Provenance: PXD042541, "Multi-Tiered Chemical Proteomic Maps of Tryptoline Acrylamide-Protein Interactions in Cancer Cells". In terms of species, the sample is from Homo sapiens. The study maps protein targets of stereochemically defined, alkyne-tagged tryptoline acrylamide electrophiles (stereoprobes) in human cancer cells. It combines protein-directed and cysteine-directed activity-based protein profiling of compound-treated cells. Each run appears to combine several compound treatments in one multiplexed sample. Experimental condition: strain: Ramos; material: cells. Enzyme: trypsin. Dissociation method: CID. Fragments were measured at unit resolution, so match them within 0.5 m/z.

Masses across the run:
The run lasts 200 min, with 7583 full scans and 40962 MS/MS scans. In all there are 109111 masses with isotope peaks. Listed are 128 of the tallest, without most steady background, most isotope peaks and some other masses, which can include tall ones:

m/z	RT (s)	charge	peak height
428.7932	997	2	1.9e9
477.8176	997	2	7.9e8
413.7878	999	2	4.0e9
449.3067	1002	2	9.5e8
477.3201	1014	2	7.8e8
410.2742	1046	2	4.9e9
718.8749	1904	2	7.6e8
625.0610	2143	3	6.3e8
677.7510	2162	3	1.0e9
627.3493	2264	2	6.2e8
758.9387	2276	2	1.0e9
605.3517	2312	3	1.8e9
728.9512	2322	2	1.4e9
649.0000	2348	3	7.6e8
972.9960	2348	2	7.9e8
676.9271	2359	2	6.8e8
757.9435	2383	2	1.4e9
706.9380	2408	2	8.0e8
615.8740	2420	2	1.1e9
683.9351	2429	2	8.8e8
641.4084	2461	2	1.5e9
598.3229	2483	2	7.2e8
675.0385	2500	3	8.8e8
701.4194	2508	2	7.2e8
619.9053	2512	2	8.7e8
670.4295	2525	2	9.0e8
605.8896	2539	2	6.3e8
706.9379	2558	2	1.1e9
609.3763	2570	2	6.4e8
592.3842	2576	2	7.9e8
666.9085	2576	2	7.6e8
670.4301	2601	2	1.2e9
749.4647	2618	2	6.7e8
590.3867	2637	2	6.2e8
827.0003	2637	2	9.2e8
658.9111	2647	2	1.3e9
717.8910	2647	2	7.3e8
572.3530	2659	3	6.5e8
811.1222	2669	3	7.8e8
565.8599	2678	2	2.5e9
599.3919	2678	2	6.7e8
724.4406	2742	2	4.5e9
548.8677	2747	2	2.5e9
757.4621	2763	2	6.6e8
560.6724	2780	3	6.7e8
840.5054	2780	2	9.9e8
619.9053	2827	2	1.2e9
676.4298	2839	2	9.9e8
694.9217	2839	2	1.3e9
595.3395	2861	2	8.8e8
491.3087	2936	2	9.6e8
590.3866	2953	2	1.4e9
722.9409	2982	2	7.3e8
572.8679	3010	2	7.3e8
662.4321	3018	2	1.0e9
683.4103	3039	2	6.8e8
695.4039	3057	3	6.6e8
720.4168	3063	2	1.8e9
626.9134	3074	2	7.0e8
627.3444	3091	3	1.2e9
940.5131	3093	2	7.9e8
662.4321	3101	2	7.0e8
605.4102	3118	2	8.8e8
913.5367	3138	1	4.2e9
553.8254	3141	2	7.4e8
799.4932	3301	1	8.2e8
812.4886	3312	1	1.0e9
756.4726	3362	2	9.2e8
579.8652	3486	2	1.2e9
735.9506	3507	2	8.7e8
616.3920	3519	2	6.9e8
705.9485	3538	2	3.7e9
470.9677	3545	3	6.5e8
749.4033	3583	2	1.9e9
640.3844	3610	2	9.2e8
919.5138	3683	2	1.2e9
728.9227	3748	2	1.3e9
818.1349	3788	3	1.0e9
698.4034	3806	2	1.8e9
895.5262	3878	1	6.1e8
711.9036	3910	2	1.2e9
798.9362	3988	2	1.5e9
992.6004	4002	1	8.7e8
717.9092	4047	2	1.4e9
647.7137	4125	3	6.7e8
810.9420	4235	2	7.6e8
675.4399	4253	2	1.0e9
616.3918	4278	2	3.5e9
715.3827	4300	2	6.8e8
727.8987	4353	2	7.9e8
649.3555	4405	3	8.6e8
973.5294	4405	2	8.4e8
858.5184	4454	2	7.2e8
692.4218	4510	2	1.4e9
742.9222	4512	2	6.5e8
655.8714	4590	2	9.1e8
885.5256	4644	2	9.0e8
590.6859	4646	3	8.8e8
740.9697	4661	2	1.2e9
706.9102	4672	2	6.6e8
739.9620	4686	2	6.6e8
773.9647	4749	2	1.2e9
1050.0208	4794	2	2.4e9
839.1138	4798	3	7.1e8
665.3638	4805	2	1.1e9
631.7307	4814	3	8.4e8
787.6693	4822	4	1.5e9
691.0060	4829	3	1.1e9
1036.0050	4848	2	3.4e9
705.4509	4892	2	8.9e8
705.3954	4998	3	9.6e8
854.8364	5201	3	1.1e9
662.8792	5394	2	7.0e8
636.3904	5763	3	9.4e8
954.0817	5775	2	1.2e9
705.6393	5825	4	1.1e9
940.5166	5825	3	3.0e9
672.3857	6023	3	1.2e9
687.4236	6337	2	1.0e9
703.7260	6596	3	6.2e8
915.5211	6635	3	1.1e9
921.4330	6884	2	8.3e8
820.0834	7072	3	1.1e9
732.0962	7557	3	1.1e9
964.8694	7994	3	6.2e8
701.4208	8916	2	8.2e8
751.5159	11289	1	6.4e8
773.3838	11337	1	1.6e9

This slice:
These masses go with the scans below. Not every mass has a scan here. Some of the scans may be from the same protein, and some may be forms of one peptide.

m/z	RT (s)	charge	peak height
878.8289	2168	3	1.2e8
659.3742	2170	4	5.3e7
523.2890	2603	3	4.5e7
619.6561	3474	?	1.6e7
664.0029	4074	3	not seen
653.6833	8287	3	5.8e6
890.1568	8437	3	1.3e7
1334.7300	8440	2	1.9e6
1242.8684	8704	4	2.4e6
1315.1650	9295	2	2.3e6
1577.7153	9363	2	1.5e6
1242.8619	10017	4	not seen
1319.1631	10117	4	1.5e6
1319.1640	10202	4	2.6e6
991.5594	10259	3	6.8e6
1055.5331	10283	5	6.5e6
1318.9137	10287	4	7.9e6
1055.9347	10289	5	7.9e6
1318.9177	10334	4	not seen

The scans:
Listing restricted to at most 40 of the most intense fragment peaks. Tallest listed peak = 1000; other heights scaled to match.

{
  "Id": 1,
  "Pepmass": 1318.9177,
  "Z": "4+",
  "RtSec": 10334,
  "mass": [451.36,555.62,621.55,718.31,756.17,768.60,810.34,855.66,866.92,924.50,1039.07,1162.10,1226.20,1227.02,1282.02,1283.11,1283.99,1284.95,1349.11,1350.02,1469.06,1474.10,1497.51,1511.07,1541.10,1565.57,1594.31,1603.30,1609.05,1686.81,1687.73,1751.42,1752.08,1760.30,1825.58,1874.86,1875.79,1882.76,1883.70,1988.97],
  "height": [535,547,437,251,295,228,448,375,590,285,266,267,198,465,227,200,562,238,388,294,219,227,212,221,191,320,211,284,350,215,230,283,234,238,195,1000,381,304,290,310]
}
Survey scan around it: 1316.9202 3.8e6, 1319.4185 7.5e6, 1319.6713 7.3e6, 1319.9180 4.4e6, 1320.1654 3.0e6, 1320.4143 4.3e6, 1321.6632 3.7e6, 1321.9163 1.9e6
Assigned peaks: 451.36 y1; 555.62 b5²⁺; 621.55 y3; 718.31 b8²⁺; 756.17 y11²⁺; 768.60 y4; 810.34 b10²⁺; 855.66 y5; 866.92 b11²⁺; 924.50 b12²⁺; 1039.07 b14²⁺; 1162.10 b16²⁺; 1226.20 b17²⁺; 1227.02 y8; 1283.99 y9; 1284.95 y9 iso1; 1511.07 y11
Best candidate: [TMTpro]-TASIK[TMTpro]PEVALLDTQDMENM[Oxidation]SDDDGWEFVNLGDQQSFGIK[TMTpro]
Chance of being right: 0.80
Next best: [TMTpro]-TASIK[TMTpro]PEVALLDTQDM[Oxidation]ENMSDDDGWEFVNLGDQQSFGIK[TMTpro], 0.10
The peaks do not settle the modification site.
From: Importin-5 (IPO5, O00410)

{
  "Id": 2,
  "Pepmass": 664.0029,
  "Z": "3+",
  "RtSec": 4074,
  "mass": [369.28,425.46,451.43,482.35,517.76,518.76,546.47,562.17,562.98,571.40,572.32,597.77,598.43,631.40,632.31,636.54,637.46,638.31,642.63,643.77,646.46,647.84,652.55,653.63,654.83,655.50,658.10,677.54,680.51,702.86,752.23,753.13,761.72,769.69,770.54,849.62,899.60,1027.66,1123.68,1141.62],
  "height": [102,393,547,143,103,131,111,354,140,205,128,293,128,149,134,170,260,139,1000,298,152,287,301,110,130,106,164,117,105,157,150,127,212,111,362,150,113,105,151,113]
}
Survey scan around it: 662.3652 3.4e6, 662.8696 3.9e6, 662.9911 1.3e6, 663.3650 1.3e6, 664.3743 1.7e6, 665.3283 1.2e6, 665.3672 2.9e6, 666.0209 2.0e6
Assigned peaks: 425.46 y4²⁺; 451.43 y1; 482.35 y5²⁺; 546.47 y6²⁺; 571.40 b9²⁺; 637.46 y2; 638.31 y2 iso1; 655.50 b5; 658.10 parent-H2O³⁺; 677.54 b11²⁺; 770.54 b12²⁺; 849.62 y4; 899.60 b7; 1027.66 b8; 1141.62 b9
Best candidate: EHIM[Oxidation]QMLQNPDWK[TMTpro]
Chance of being right: 0.75
Next best: EHIMQM[Oxidation]LQNPDWK[TMTpro], 0.15; EH[Oxidation]IMQMLQNPDWK[TMTpro], 0.05
The peaks do not settle the modification site.
From: Importin-5 (IPO5, O00410)

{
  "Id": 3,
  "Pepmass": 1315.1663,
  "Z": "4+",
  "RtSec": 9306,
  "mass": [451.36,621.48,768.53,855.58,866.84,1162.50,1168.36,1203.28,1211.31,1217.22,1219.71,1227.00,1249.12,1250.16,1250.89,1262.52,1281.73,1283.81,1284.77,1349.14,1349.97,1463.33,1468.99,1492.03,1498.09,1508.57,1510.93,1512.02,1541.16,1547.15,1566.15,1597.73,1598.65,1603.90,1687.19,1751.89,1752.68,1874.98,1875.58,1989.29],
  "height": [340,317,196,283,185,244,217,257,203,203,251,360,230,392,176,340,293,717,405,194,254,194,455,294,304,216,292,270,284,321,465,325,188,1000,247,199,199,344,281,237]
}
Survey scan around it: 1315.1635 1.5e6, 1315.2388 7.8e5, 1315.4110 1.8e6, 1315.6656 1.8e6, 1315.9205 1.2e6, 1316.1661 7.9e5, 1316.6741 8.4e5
Assigned peaks: 451.36 y1; 621.48 y3; 768.53 y4; 855.58 y5; 866.84 b11²⁺; 1217.22 b17-H2O²⁺; 1283.81 y9; 1284.77 y9 iso1; 1349.14 b19²⁺; 1510.93 y11; 1512.02 y11 iso1
Best candidate: [TMTpro]-TASIK[TMTpro]PEVALLDTQDMENMSDDDGWEFVNLGDQQSFGIK[TMTpro] picked at isotope +1
Chance of being right: 0.30
Next best: [TMTpro]-TASIK[TMTpro]PEVALLDTQDMEN[Deamidated]MSDDDGWEFVNLGDQQSFGIK[TMTpro], 0.10; [TMTpro]-TASIK[TMTpro]PEVALLDTQ[Deamidated]DMENMSDDDGWEFVNLGDQQSFGIK[TMTpro], 0.05; none of these, 0.55
From: Importin-5 (IPO5, O00410), if the peptide is right

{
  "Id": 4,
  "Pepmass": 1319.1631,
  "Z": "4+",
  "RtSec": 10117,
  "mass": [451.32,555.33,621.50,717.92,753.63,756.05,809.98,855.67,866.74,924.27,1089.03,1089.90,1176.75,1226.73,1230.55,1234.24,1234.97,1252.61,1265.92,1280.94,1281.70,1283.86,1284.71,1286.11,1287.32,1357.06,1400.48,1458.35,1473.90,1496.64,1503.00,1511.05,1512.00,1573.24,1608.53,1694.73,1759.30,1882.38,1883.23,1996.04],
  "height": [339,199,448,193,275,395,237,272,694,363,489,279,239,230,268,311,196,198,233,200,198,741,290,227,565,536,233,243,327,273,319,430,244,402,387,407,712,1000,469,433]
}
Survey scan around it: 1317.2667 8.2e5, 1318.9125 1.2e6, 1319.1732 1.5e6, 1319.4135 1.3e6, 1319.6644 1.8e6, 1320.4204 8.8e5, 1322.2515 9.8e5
Assigned peaks: 451.32 y1; 555.33 b5²⁺; 621.50 y3; 717.92 b8²⁺; 753.63 b9²⁺; 756.05 y11²⁺; 809.98 b10²⁺; 855.67 y5; 866.74 b11²⁺; 924.27 b12²⁺; 1226.73 y8; 1234.24 b17²⁺; 1265.92 y9-H2O; 1283.86 y9; 1284.71 y9 iso1; 1357.06 b19²⁺; 1458.35 b21²⁺; 1511.05 y11; 1512.00 y11 iso1; 1573.24 b23²⁺; 1694.73 b25²⁺; 1759.30 b26²⁺; 1882.38 b28²⁺; 1996.04 b30²⁺
Best candidate: [TMTpro]-TASIK[TMTpro]PEVALLDTQDM[Oxidation]EN[Deamidated]MSDDDGWEFVNLGDQQSFGIK[TMTpro]
Chance of being right: 0.55
Next best: [TMTpro]-TASIK[TMTpro]PEVALLDTQ[Deamidated]DM[Oxidation]ENMSDDDGWEFVNLGDQQSFGIK[TMTpro], 0.20; [TMTpro]-TASIK[TMTpro]PEVALLDTQDMEN[Deamidated]M[Oxidation]SDDDGWEFVNLGDQQSFGIK[TMTpro], 0.15
The peaks do not settle the modification site.
From: Importin-5 (IPO5, O00410)

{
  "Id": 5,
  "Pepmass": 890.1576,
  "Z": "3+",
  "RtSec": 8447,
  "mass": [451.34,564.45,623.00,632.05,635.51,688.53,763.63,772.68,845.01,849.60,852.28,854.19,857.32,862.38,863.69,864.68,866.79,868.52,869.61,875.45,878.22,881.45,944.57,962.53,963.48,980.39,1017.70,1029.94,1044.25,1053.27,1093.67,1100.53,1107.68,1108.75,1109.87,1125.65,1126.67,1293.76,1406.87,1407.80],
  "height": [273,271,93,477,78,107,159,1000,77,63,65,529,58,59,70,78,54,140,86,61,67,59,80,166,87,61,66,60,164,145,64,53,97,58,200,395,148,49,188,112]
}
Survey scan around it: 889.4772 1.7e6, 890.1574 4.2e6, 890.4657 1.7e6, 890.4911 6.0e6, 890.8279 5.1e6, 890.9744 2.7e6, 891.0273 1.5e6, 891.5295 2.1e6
Assigned peaks: 451.34 y1; 564.45 y2; 632.05 y9²⁺; 635.51 y3; 688.53 y10²⁺; 763.63 y12-H2O²⁺; 772.68 y12²⁺; 854.19 y13²⁺; 864.68 y5; 944.57 b9-H2O; 962.53 b9; 963.48 b9 iso1; 1017.70 b19²⁺; 1044.25 b20-H2O²⁺; 1053.27 b20²⁺; 1100.53 b21-H2O²⁺; 1107.68 b10-H2O; 1108.75 b10-H2O iso1; 1109.87 b21²⁺; 1125.65 b10; 1126.67 b10 iso1; 1293.76 b12; 1406.87 b13; 1407.80 b13 iso1
Best candidate: LLSSAFDEVYPALPSDVQTAIK[TMTpro]
Chance of being right: 0.90
From: Importin-5 (IPO5, O00410)

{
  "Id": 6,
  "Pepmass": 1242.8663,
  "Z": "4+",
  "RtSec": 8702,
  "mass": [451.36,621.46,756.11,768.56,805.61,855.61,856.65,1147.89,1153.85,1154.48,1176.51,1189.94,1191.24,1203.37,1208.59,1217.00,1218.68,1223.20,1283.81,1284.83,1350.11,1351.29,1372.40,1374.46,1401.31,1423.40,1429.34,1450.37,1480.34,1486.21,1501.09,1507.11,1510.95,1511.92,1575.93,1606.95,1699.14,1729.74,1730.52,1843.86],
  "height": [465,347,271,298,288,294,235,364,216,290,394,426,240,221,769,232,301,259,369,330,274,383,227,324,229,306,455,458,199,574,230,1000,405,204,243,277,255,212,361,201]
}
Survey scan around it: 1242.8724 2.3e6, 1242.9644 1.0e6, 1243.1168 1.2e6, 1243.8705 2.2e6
Assigned peaks: 451.36 y1; 621.46 y3; 756.11 y11²⁺; 768.56 y4; 805.61 b5; 855.61 y5; 1283.81 y9; 1284.83 y9 iso1; 1510.95 y11; 1511.92 y11 iso1; 1606.95 b26²⁺; 1729.74 b28²⁺; 1843.86 b30²⁺
Best candidate: TASIK[TMTpro]PEVALLDTQDMENM[Oxidation]SDDDGWEFVNLGDQQSFGIK[TMTpro]
Chance of being right: 0.30
Next best: TASIK[TMTpro]PEVALLDTQDM[Oxidation]ENMSDDDGWEFVNLGDQQSFGIK[TMTpro], 0.25; none of these, 0.45
The peaks do not settle the modification site.
From: Importin-5 (IPO5, O00410), if the peptide is right

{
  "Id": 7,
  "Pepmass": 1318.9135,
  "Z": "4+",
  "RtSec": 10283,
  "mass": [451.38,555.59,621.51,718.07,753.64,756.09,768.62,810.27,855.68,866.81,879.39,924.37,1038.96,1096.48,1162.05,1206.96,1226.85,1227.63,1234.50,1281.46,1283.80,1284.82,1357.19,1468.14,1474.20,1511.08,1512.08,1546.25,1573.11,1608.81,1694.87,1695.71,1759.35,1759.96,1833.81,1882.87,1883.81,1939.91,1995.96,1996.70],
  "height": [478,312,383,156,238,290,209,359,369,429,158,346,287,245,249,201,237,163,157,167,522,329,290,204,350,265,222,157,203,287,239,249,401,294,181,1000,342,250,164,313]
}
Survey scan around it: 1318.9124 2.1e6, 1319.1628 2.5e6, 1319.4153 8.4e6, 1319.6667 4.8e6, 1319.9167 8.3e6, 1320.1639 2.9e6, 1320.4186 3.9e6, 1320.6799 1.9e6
Assigned peaks: 451.38 y1; 555.59 b5²⁺; 621.51 y3; 718.07 b8²⁺; 753.64 b9²⁺; 756.09 y11²⁺; 768.62 y4; 810.27 b10²⁺; 855.68 y5; 866.81 b11²⁺; 879.39 y13²⁺; 924.37 b12²⁺; 1038.96 b14²⁺; 1096.48 b15²⁺; 1206.96 b6; 1226.85 y8; 1234.50 b17²⁺; 1281.46 y20²⁺; 1283.80 y9; 1284.82 y9 iso1; 1357.19 b19²⁺; 1468.14 y23²⁺; 1511.08 y11; 1512.08 y11 iso1; 1573.11 b23²⁺; 1995.96 b30²⁺
Best candidate: [TMTpro]-TASIK[TMTpro]PEVALLDTQDM[Oxidation]ENMSDDDGWEFVNLGDQQSFGIK[TMTpro]
Chance of being right: 0.50
Next best: [TMTpro]-TASIK[TMTpro]PEVALLDTQDMENM[Oxidation]SDDDGWEFVNLGDQQSFGIK[TMTpro], 0.45
The peaks do not settle the modification site.
From: Importin-5 (IPO5, O00410)

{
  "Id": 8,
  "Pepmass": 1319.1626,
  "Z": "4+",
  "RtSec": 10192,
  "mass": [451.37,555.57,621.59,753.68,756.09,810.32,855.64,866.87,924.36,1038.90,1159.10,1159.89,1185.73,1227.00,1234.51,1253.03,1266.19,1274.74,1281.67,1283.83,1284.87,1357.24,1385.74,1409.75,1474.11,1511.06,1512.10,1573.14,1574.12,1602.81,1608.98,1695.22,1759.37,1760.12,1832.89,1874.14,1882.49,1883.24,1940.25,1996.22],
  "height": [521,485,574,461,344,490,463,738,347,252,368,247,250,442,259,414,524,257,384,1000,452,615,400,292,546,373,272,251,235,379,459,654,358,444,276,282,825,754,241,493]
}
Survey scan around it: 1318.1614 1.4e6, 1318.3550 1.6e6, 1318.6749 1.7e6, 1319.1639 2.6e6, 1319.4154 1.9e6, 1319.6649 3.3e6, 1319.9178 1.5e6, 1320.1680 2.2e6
Assigned peaks: 451.37 y1; 555.57 b5²⁺; 621.59 y3; 753.68 b9²⁺; 756.09 y11²⁺; 810.32 b10²⁺; 855.64 y5; 866.87 b11²⁺; 924.36 b12²⁺; 1038.90 b14²⁺; 1227.00 y8; 1234.51 b17²⁺; 1283.83 y9; 1284.87 y9 iso1; 1357.24 b19²⁺; 1511.06 y11; 1512.10 y11 iso1; 1573.14 b23²⁺; 1695.22 b25²⁺; 1759.37 b26²⁺; 1832.89 b27²⁺; 1882.49 b28²⁺; 1996.22 b30²⁺
Best candidate: [TMTpro]-TASIK[TMTpro]PEVALLDTQDM[Oxidation]EN[Deamidated]MSDDDGWEFVNLGDQQSFGIK[TMTpro]
Chance of being right: 0.30
Next best: [TMTpro]-TASIK[TMTpro]PEVALLDTQDMEN[Deamidated]M[Oxidation]SDDDGWEFVNLGDQQSFGIK[TMTpro], 0.20; [TMTpro]-TASIK[TMTpro]PEVALLDTQ[Deamidated]DMENM[Oxidation]SDDDGWEFVNLGDQQSFGIK[TMTpro], 0.15; none of these, 0.35
The peaks do not settle the modification site.
From: Importin-5 (IPO5, O00410), if the peptide is right

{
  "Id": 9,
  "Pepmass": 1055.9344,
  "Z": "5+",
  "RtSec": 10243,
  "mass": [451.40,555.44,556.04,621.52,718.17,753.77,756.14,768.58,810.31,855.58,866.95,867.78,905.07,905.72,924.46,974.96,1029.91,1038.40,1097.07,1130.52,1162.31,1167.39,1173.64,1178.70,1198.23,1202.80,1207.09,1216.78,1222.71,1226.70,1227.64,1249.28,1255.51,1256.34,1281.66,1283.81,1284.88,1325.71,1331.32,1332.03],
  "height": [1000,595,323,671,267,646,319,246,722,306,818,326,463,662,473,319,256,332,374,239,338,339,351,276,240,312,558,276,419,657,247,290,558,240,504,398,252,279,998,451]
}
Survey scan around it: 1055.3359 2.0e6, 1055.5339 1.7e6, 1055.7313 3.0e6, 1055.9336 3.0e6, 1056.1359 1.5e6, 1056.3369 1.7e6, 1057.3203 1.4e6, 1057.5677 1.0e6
Assigned peaks: 451.40 y1; 555.44 b5²⁺; 621.52 y3; 718.17 b8²⁺; 753.77 b9²⁺; 756.14 y11²⁺; 768.58 y4; 810.31 b10²⁺; 855.58 y5; 974.96 b13²⁺; 1029.91 b14-H2O²⁺; 1226.70 y8; 1227.64 y8 iso1; 1283.81 y9; 1284.88 y9 iso1
Best candidate: [TMTpro]-TASIK[TMTpro]PEVALLDTQDMENM[Oxidation]SDDDGWEFVNLGDQQSFGIK[TMTpro] picked at isotope +3
Chance of being right: 0.30
Next best: [TMTpro]-TASIK[TMTpro]PEVALLDTQDM[Oxidation]ENMSDDDGWEFVNLGDQQSFGIK[TMTpro] picked at isotope +3, 0.30; [TMTpro]-TASIK[TMTpro]PEVALLDTQDMEN[Deamidated]M[Oxidation]SDDDGWEFVNLGDQQSFGIK[TMTpro] picked at isotope +2, 0.10; [TMTpro]-TASIK[TMTpro]PEVALLDTQDMENM[Oxidation]SDDDGWEFVN[Deamidated]LGDQQSFGIK[TMTpro] picked at isotope +2, 0.10; none of these, 0.20
From: Importin-5 (IPO5, O00410), if the peptide is right

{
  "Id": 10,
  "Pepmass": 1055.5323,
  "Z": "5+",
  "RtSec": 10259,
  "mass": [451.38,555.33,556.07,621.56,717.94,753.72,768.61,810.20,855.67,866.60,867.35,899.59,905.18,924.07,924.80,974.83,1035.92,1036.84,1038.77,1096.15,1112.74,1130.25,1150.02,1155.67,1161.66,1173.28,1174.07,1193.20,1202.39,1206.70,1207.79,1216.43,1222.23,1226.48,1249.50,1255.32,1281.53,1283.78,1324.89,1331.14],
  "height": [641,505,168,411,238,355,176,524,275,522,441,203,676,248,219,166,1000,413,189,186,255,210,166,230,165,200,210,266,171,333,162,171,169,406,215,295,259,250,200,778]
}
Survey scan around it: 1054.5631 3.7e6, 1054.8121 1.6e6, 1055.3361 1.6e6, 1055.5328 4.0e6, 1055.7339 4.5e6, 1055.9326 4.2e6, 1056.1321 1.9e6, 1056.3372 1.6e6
Assigned peaks: 451.38 y1; 555.33 b5²⁺; 621.56 y3; 717.94 b8²⁺; 753.72 b9²⁺; 768.61 y4; 810.20 b10²⁺; 855.67 y5; 866.60 b11²⁺; 924.07 b12²⁺; 974.83 b13²⁺; 1038.77 b14²⁺; 1096.15 b15²⁺; 1161.66 b16²⁺; 1206.70 b6; 1207.79 b6 iso1; 1226.48 b17²⁺ or y8; 1281.53 y20²⁺; 1283.78 y9
Best candidate: [TMTpro]-TASIK[TMTpro]PEVALLDTQDMENM[Oxidation]SDDDGWEFVN[Deamidated]LGDQQSFGIK[TMTpro]
Chance of being right: 0.30
Next best: [TMTpro]-TASIK[TMTpro]PEVALLDTQDMEN[Deamidated]M[Oxidation]SDDDGWEFVNLGDQQSFGIK[TMTpro], 0.25; [TMTpro]-TASIK[TMTpro]PEVALLDTQDMENM[Oxidation]SDDDGWEFVNLGDQQSFGIK[TMTpro] picked at isotope +1, 0.15; [TMTpro]-TASIK[TMTpro]PEVALLDTQDM[Oxidation]EN[Deamidated]MSDDDGWEFVNLGDQQSFGIK[TMTpro], 0.05; none of these, 0.25
From: Importin-5 (IPO5, O00410), if the peptide is right

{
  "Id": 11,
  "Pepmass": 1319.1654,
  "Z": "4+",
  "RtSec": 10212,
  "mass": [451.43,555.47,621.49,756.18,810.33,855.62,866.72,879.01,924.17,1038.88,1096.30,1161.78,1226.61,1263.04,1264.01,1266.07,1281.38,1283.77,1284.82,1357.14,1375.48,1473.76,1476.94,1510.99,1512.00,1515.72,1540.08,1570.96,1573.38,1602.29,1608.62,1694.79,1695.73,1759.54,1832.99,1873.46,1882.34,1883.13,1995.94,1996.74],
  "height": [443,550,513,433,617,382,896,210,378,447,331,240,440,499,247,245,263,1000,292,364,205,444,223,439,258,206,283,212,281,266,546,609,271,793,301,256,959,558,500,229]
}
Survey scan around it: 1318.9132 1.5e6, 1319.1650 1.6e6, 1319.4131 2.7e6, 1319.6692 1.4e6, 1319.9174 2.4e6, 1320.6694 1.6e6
Assigned peaks: 451.43 y1; 555.47 b5²⁺; 621.49 y3; 756.18 y11²⁺; 810.33 b10²⁺; 855.62 y5; 866.72 b11²⁺; 879.01 y13²⁺; 924.17 b12²⁺; 1038.88 b14²⁺; 1096.30 b15²⁺; 1161.78 b16²⁺; 1226.61 y8; 1281.38 y20²⁺; 1283.77 y9; 1284.82 y9 iso1; 1357.14 b19²⁺; 1476.94 y23²⁺; 1510.99 y11; 1512.00 y11 iso1; 1515.72 b22²⁺; 1570.96 y36³⁺; 1573.38 b23²⁺; 1694.79 b25²⁺; 1759.54 b26²⁺; 1832.99 b27²⁺; 1873.46 b28-H2O²⁺; 1882.34 b28²⁺; 1995.94 b30²⁺
Best candidate: [TMTpro]-TASIK[TMTpro]PEVALLDTQDMEN[Deamidated]M[Oxidation]SDDDGWEFVNLGDQQSFGIK[TMTpro]
Chance of being right: 0.55
Next best: [TMTpro]-TASIK[TMTpro]PEVALLDTQDM[Oxidation]EN[Deamidated]MSDDDGWEFVNLGDQQSFGIK[TMTpro], 0.20; [TMTpro]-TASIK[TMTpro]PEVALLDTQ[Deamidated]DMENM[Oxidation]SDDDGWEFVNLGDQQSFGIK[TMTpro], 0.15
The peaks do not settle the modification site.
From: Importin-5 (IPO5, O00410)

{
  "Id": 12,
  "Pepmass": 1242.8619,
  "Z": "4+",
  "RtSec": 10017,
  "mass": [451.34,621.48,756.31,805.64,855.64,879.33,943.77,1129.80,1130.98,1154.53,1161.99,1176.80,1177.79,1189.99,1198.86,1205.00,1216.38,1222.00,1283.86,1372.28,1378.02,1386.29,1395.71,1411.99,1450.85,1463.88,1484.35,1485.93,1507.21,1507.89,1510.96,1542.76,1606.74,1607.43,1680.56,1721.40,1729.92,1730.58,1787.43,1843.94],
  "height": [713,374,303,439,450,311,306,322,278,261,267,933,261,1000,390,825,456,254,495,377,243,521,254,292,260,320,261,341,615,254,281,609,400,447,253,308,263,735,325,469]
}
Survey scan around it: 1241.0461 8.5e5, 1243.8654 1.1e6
Assigned peaks: 451.34 y1; 621.48 y3; 756.31 y11²⁺; 805.64 b5; 855.64 y5; 879.33 y13²⁺; 943.77 y14²⁺; 1205.00 b19²⁺; 1283.86 y9; 1411.99 y22²⁺ or b23-H2O²⁺; 1510.96 y11; 1606.74 b26²⁺; 1680.56 b27²⁺; 1729.92 b28²⁺
Best candidate: TASIK[TMTpro]PEVALLDTQDMENM[Oxidation]SDDDGWEFVNLGDQQSFGIK[TMTpro]
Chance of being right: 0.45
Next best: TASIK[TMTpro]PEVALLDTQDM[Oxidation]ENMSDDDGWEFVNLGDQQSFGIK[TMTpro], 0.40; none of these, 0.15
The peaks do not settle the modification site.
From: Importin-5 (IPO5, O00410)

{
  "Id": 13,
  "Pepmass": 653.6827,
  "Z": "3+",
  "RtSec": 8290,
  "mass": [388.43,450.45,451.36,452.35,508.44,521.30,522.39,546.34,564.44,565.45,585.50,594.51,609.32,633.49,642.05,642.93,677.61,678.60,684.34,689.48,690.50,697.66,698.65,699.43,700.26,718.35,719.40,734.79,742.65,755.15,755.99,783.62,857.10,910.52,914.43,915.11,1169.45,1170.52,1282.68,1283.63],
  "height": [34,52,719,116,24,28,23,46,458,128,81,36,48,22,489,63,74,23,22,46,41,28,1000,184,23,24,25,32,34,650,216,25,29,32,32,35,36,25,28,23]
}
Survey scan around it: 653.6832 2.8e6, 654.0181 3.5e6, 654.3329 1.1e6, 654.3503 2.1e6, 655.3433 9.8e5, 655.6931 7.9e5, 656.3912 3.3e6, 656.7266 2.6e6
Assigned peaks: 451.36 y1; 452.35 y1 iso1; 564.44 y2; 565.45 y2 iso1; 585.50 b10²⁺; 609.32 b5; 642.05 b11²⁺; 677.61 y3; 678.60 y3 iso1; 689.48 b12-H2O²⁺; 698.65 b12²⁺; 755.15 b13²⁺; 910.52 b8; 1169.45 b10; 1170.52 b10 iso1; 1282.68 b11; 1283.63 b11 iso1
Best candidate: FM[Oxidation]QDASDVMQLLLK[TMTpro]
Chance of being right: 0.45
Next best: FMQDASDVM[Oxidation]QLLLK[TMTpro], 0.40; none of these, 0.15
The peaks do not settle the modification site.
From: Importin-5 (IPO5, O00410)

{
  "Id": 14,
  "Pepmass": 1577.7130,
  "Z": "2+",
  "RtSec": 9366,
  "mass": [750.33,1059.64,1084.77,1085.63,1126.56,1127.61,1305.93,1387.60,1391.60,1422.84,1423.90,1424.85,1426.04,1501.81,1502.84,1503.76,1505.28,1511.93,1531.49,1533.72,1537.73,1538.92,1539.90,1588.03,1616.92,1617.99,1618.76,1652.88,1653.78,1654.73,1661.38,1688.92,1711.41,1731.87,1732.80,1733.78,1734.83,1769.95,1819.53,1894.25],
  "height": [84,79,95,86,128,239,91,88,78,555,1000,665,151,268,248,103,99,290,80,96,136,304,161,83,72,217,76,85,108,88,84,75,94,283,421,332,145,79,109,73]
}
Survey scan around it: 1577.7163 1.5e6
Assigned peaks: 750.33 b4; 1084.77 y9; 1127.61 b7; 1387.60 b9; 1422.84 y12; 1537.73 y13; 1617.99 b11; 1652.88 y14; 1653.78 y14 iso1; 1732.80 b12; 1733.78 b12 iso1
Best candidate: [TMTpro]-TQTDFN[Deamidated]DMEDDDPQISYMISAWAR
Chance of being right: 0.60
Next best: [TMTpro]-TQ[Deamidated]TDFNDMEDDDPQISYMISAWAR, 0.10; [TMTpro]-TQTDFNDMEDDDPQISYMISAWAR picked at isotope +1, 0.05; none of these, 0.25
From: Importin-5 (IPO5, O00410), if the peptide is right

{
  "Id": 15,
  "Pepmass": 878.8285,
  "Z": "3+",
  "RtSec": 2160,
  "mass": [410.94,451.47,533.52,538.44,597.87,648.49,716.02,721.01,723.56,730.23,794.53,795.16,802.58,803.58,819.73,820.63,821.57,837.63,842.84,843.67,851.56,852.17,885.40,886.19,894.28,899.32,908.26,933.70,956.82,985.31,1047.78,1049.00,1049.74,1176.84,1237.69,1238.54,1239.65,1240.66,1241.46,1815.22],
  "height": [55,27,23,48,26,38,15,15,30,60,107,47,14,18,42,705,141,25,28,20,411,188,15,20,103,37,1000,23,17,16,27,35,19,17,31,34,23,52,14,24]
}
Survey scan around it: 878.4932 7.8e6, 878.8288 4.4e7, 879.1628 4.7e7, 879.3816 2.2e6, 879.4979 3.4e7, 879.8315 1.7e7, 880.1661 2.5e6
Assigned peaks: 410.94 y5²⁺; 451.47 y1; 533.52 b4²⁺; 538.44 y2; 597.87 b5²⁺; 723.56 y4; 730.23 b7²⁺; 794.53 b8²⁺; 820.63 y5; 821.57 y5 iso1; 837.63 a2; 851.56 b9²⁺; 899.32 b10-H2O²⁺; 908.26 b10²⁺; 933.70 y6; 1815.22 b10
Best candidate: [TMTpro]-K[TMTpro]QAEETYENIPGQSK[TMTpro]
Chance of being right: 0.99
From: Importin-5 (IPO5, O00410)

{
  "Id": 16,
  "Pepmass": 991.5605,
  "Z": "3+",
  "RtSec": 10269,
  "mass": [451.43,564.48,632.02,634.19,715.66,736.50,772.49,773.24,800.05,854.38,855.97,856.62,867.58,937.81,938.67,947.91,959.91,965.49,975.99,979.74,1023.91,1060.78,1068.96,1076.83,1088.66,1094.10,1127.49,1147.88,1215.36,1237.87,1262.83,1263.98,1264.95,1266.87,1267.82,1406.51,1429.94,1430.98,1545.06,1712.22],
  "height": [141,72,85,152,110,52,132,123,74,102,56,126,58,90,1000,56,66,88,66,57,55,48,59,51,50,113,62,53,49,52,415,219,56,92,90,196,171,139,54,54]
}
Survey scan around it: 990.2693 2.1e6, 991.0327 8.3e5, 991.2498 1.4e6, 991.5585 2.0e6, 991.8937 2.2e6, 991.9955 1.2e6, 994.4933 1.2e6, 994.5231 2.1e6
Relative to scan 5, the neutral mass is about 304.21 Da heavier. Shared peaks include scan 5's y1, y2, y9²⁺, y12²⁺ and y13²⁺. Moved by the same mass: that scan's b9 to 1266.87.
Assigned peaks: 451.43 y1; 564.48 y2; 632.02 y9²⁺; 634.19 b9²⁺; 715.66 b10²⁺ or y11-NH3²⁺; 736.50 y4; 772.49 y12²⁺; 854.38 y13²⁺; 855.97 b13²⁺; 1060.78 y7-H2O; 1147.88 y8-H2O; 1262.83 y9; 1263.98 y9 iso1; 1266.87 b9; 1267.82 b9 iso1; 1429.94 y11-NH3 or b10
Best candidate: [TMTpro]-LLSSAFDEVYPALPSDVQTAIK[TMTpro]
Chance of being right: 0.90
From: Importin-5 (IPO5, O00410)

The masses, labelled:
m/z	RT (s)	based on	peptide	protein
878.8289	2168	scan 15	[TMTpro]-K[TMTpro]QAEETYENIPGQSK[TMTpro]	IPO5
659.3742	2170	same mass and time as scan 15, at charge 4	[TMTpro]-K[TMTpro]QAEETYENIPGQSK[TMTpro]	IPO5
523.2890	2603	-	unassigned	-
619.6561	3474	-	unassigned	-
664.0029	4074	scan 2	EHIM[Oxidation]QMLQNPDWK[TMTpro] (site uncertain)	IPO5
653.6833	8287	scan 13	FM[Oxidation]QDASDVMQLLLK[TMTpro] (site uncertain)	IPO5
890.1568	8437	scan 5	LLSSAFDEVYPALPSDVQTAIK[TMTpro]	IPO5
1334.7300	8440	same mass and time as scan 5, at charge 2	LLSSAFDEVYPALPSDVQTAIK[TMTpro]	IPO5
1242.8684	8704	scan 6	TASIK[TMTpro]PEVALLDTQDMENM[Oxidation]SDDDGWEFVNLGDQQSFGIK[TMTpro] (only a guess)	IPO5, if the peptide is right
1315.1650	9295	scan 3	[TMTpro]-TASIK[TMTpro]PEVALLDTQDMENMSDDDGWEFVNLGDQQSFGIK[TMTpro] picked at isotope +1 (only a guess)	IPO5, if the peptide is right
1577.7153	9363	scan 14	[TMTpro]-TQTDFN[Deamidated]DMEDDDPQISYMISAWAR (uncertain)	IPO5, if the peptide is right
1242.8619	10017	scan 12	TASIK[TMTpro]PEVALLDTQDMENM[Oxidation]SDDDGWEFVNLGDQQSFGIK[TMTpro] (site uncertain)	IPO5
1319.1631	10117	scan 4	[TMTpro]-TASIK[TMTpro]PEVALLDTQDM[Oxidation]EN[Deamidated]MSDDDGWEFVNLGDQQSFGIK[TMTpro] (site uncertain)	IPO5
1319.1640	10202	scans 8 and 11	[TMTpro]-TASIK[TMTpro]PEVALLDTQDMEN[Deamidated]M[Oxidation]SDDDGWEFVNLGDQQSFGIK[TMTpro] (site uncertain)	IPO5
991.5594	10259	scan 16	[TMTpro]-LLSSAFDEVYPALPSDVQTAIK[TMTpro]	IPO5
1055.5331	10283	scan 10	[TMTpro]-TASIK[TMTpro]PEVALLDTQDMENM[Oxidation]SDDDGWEFVN[Deamidated]LGDQQSFGIK[TMTpro] (only a guess)	IPO5, if the peptide is right
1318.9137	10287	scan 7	[TMTpro]-TASIK[TMTpro]PEVALLDTQDM[Oxidation]ENMSDDDGWEFVNLGDQQSFGIK[TMTpro] (site uncertain)	IPO5
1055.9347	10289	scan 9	[TMTpro]-TASIK[TMTpro]PEVALLDTQDMENM[Oxidation]SDDDGWEFVNLGDQQSFGIK[TMTpro] picked at isotope +3 (only a guess)	IPO5, if the peptide is right
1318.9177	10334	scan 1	[TMTpro]-TASIK[TMTpro]PEVALLDTQDMENM[Oxidation]SDDDGWEFVNLGDQQSFGIK[TMTpro] (site uncertain)	IPO5

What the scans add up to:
- Scans 1, 2, 4, 5, 7, 11, 12, 13, 15 and 16: 5 peptides of Importin-5 (IPO5, O00410). These scans cover residues 27-41, 69-90, 361-373, 573-586 and 633-671 of its 1097 residues. Scans 3, 6, 8, 9, 10 and 14 may belong here too.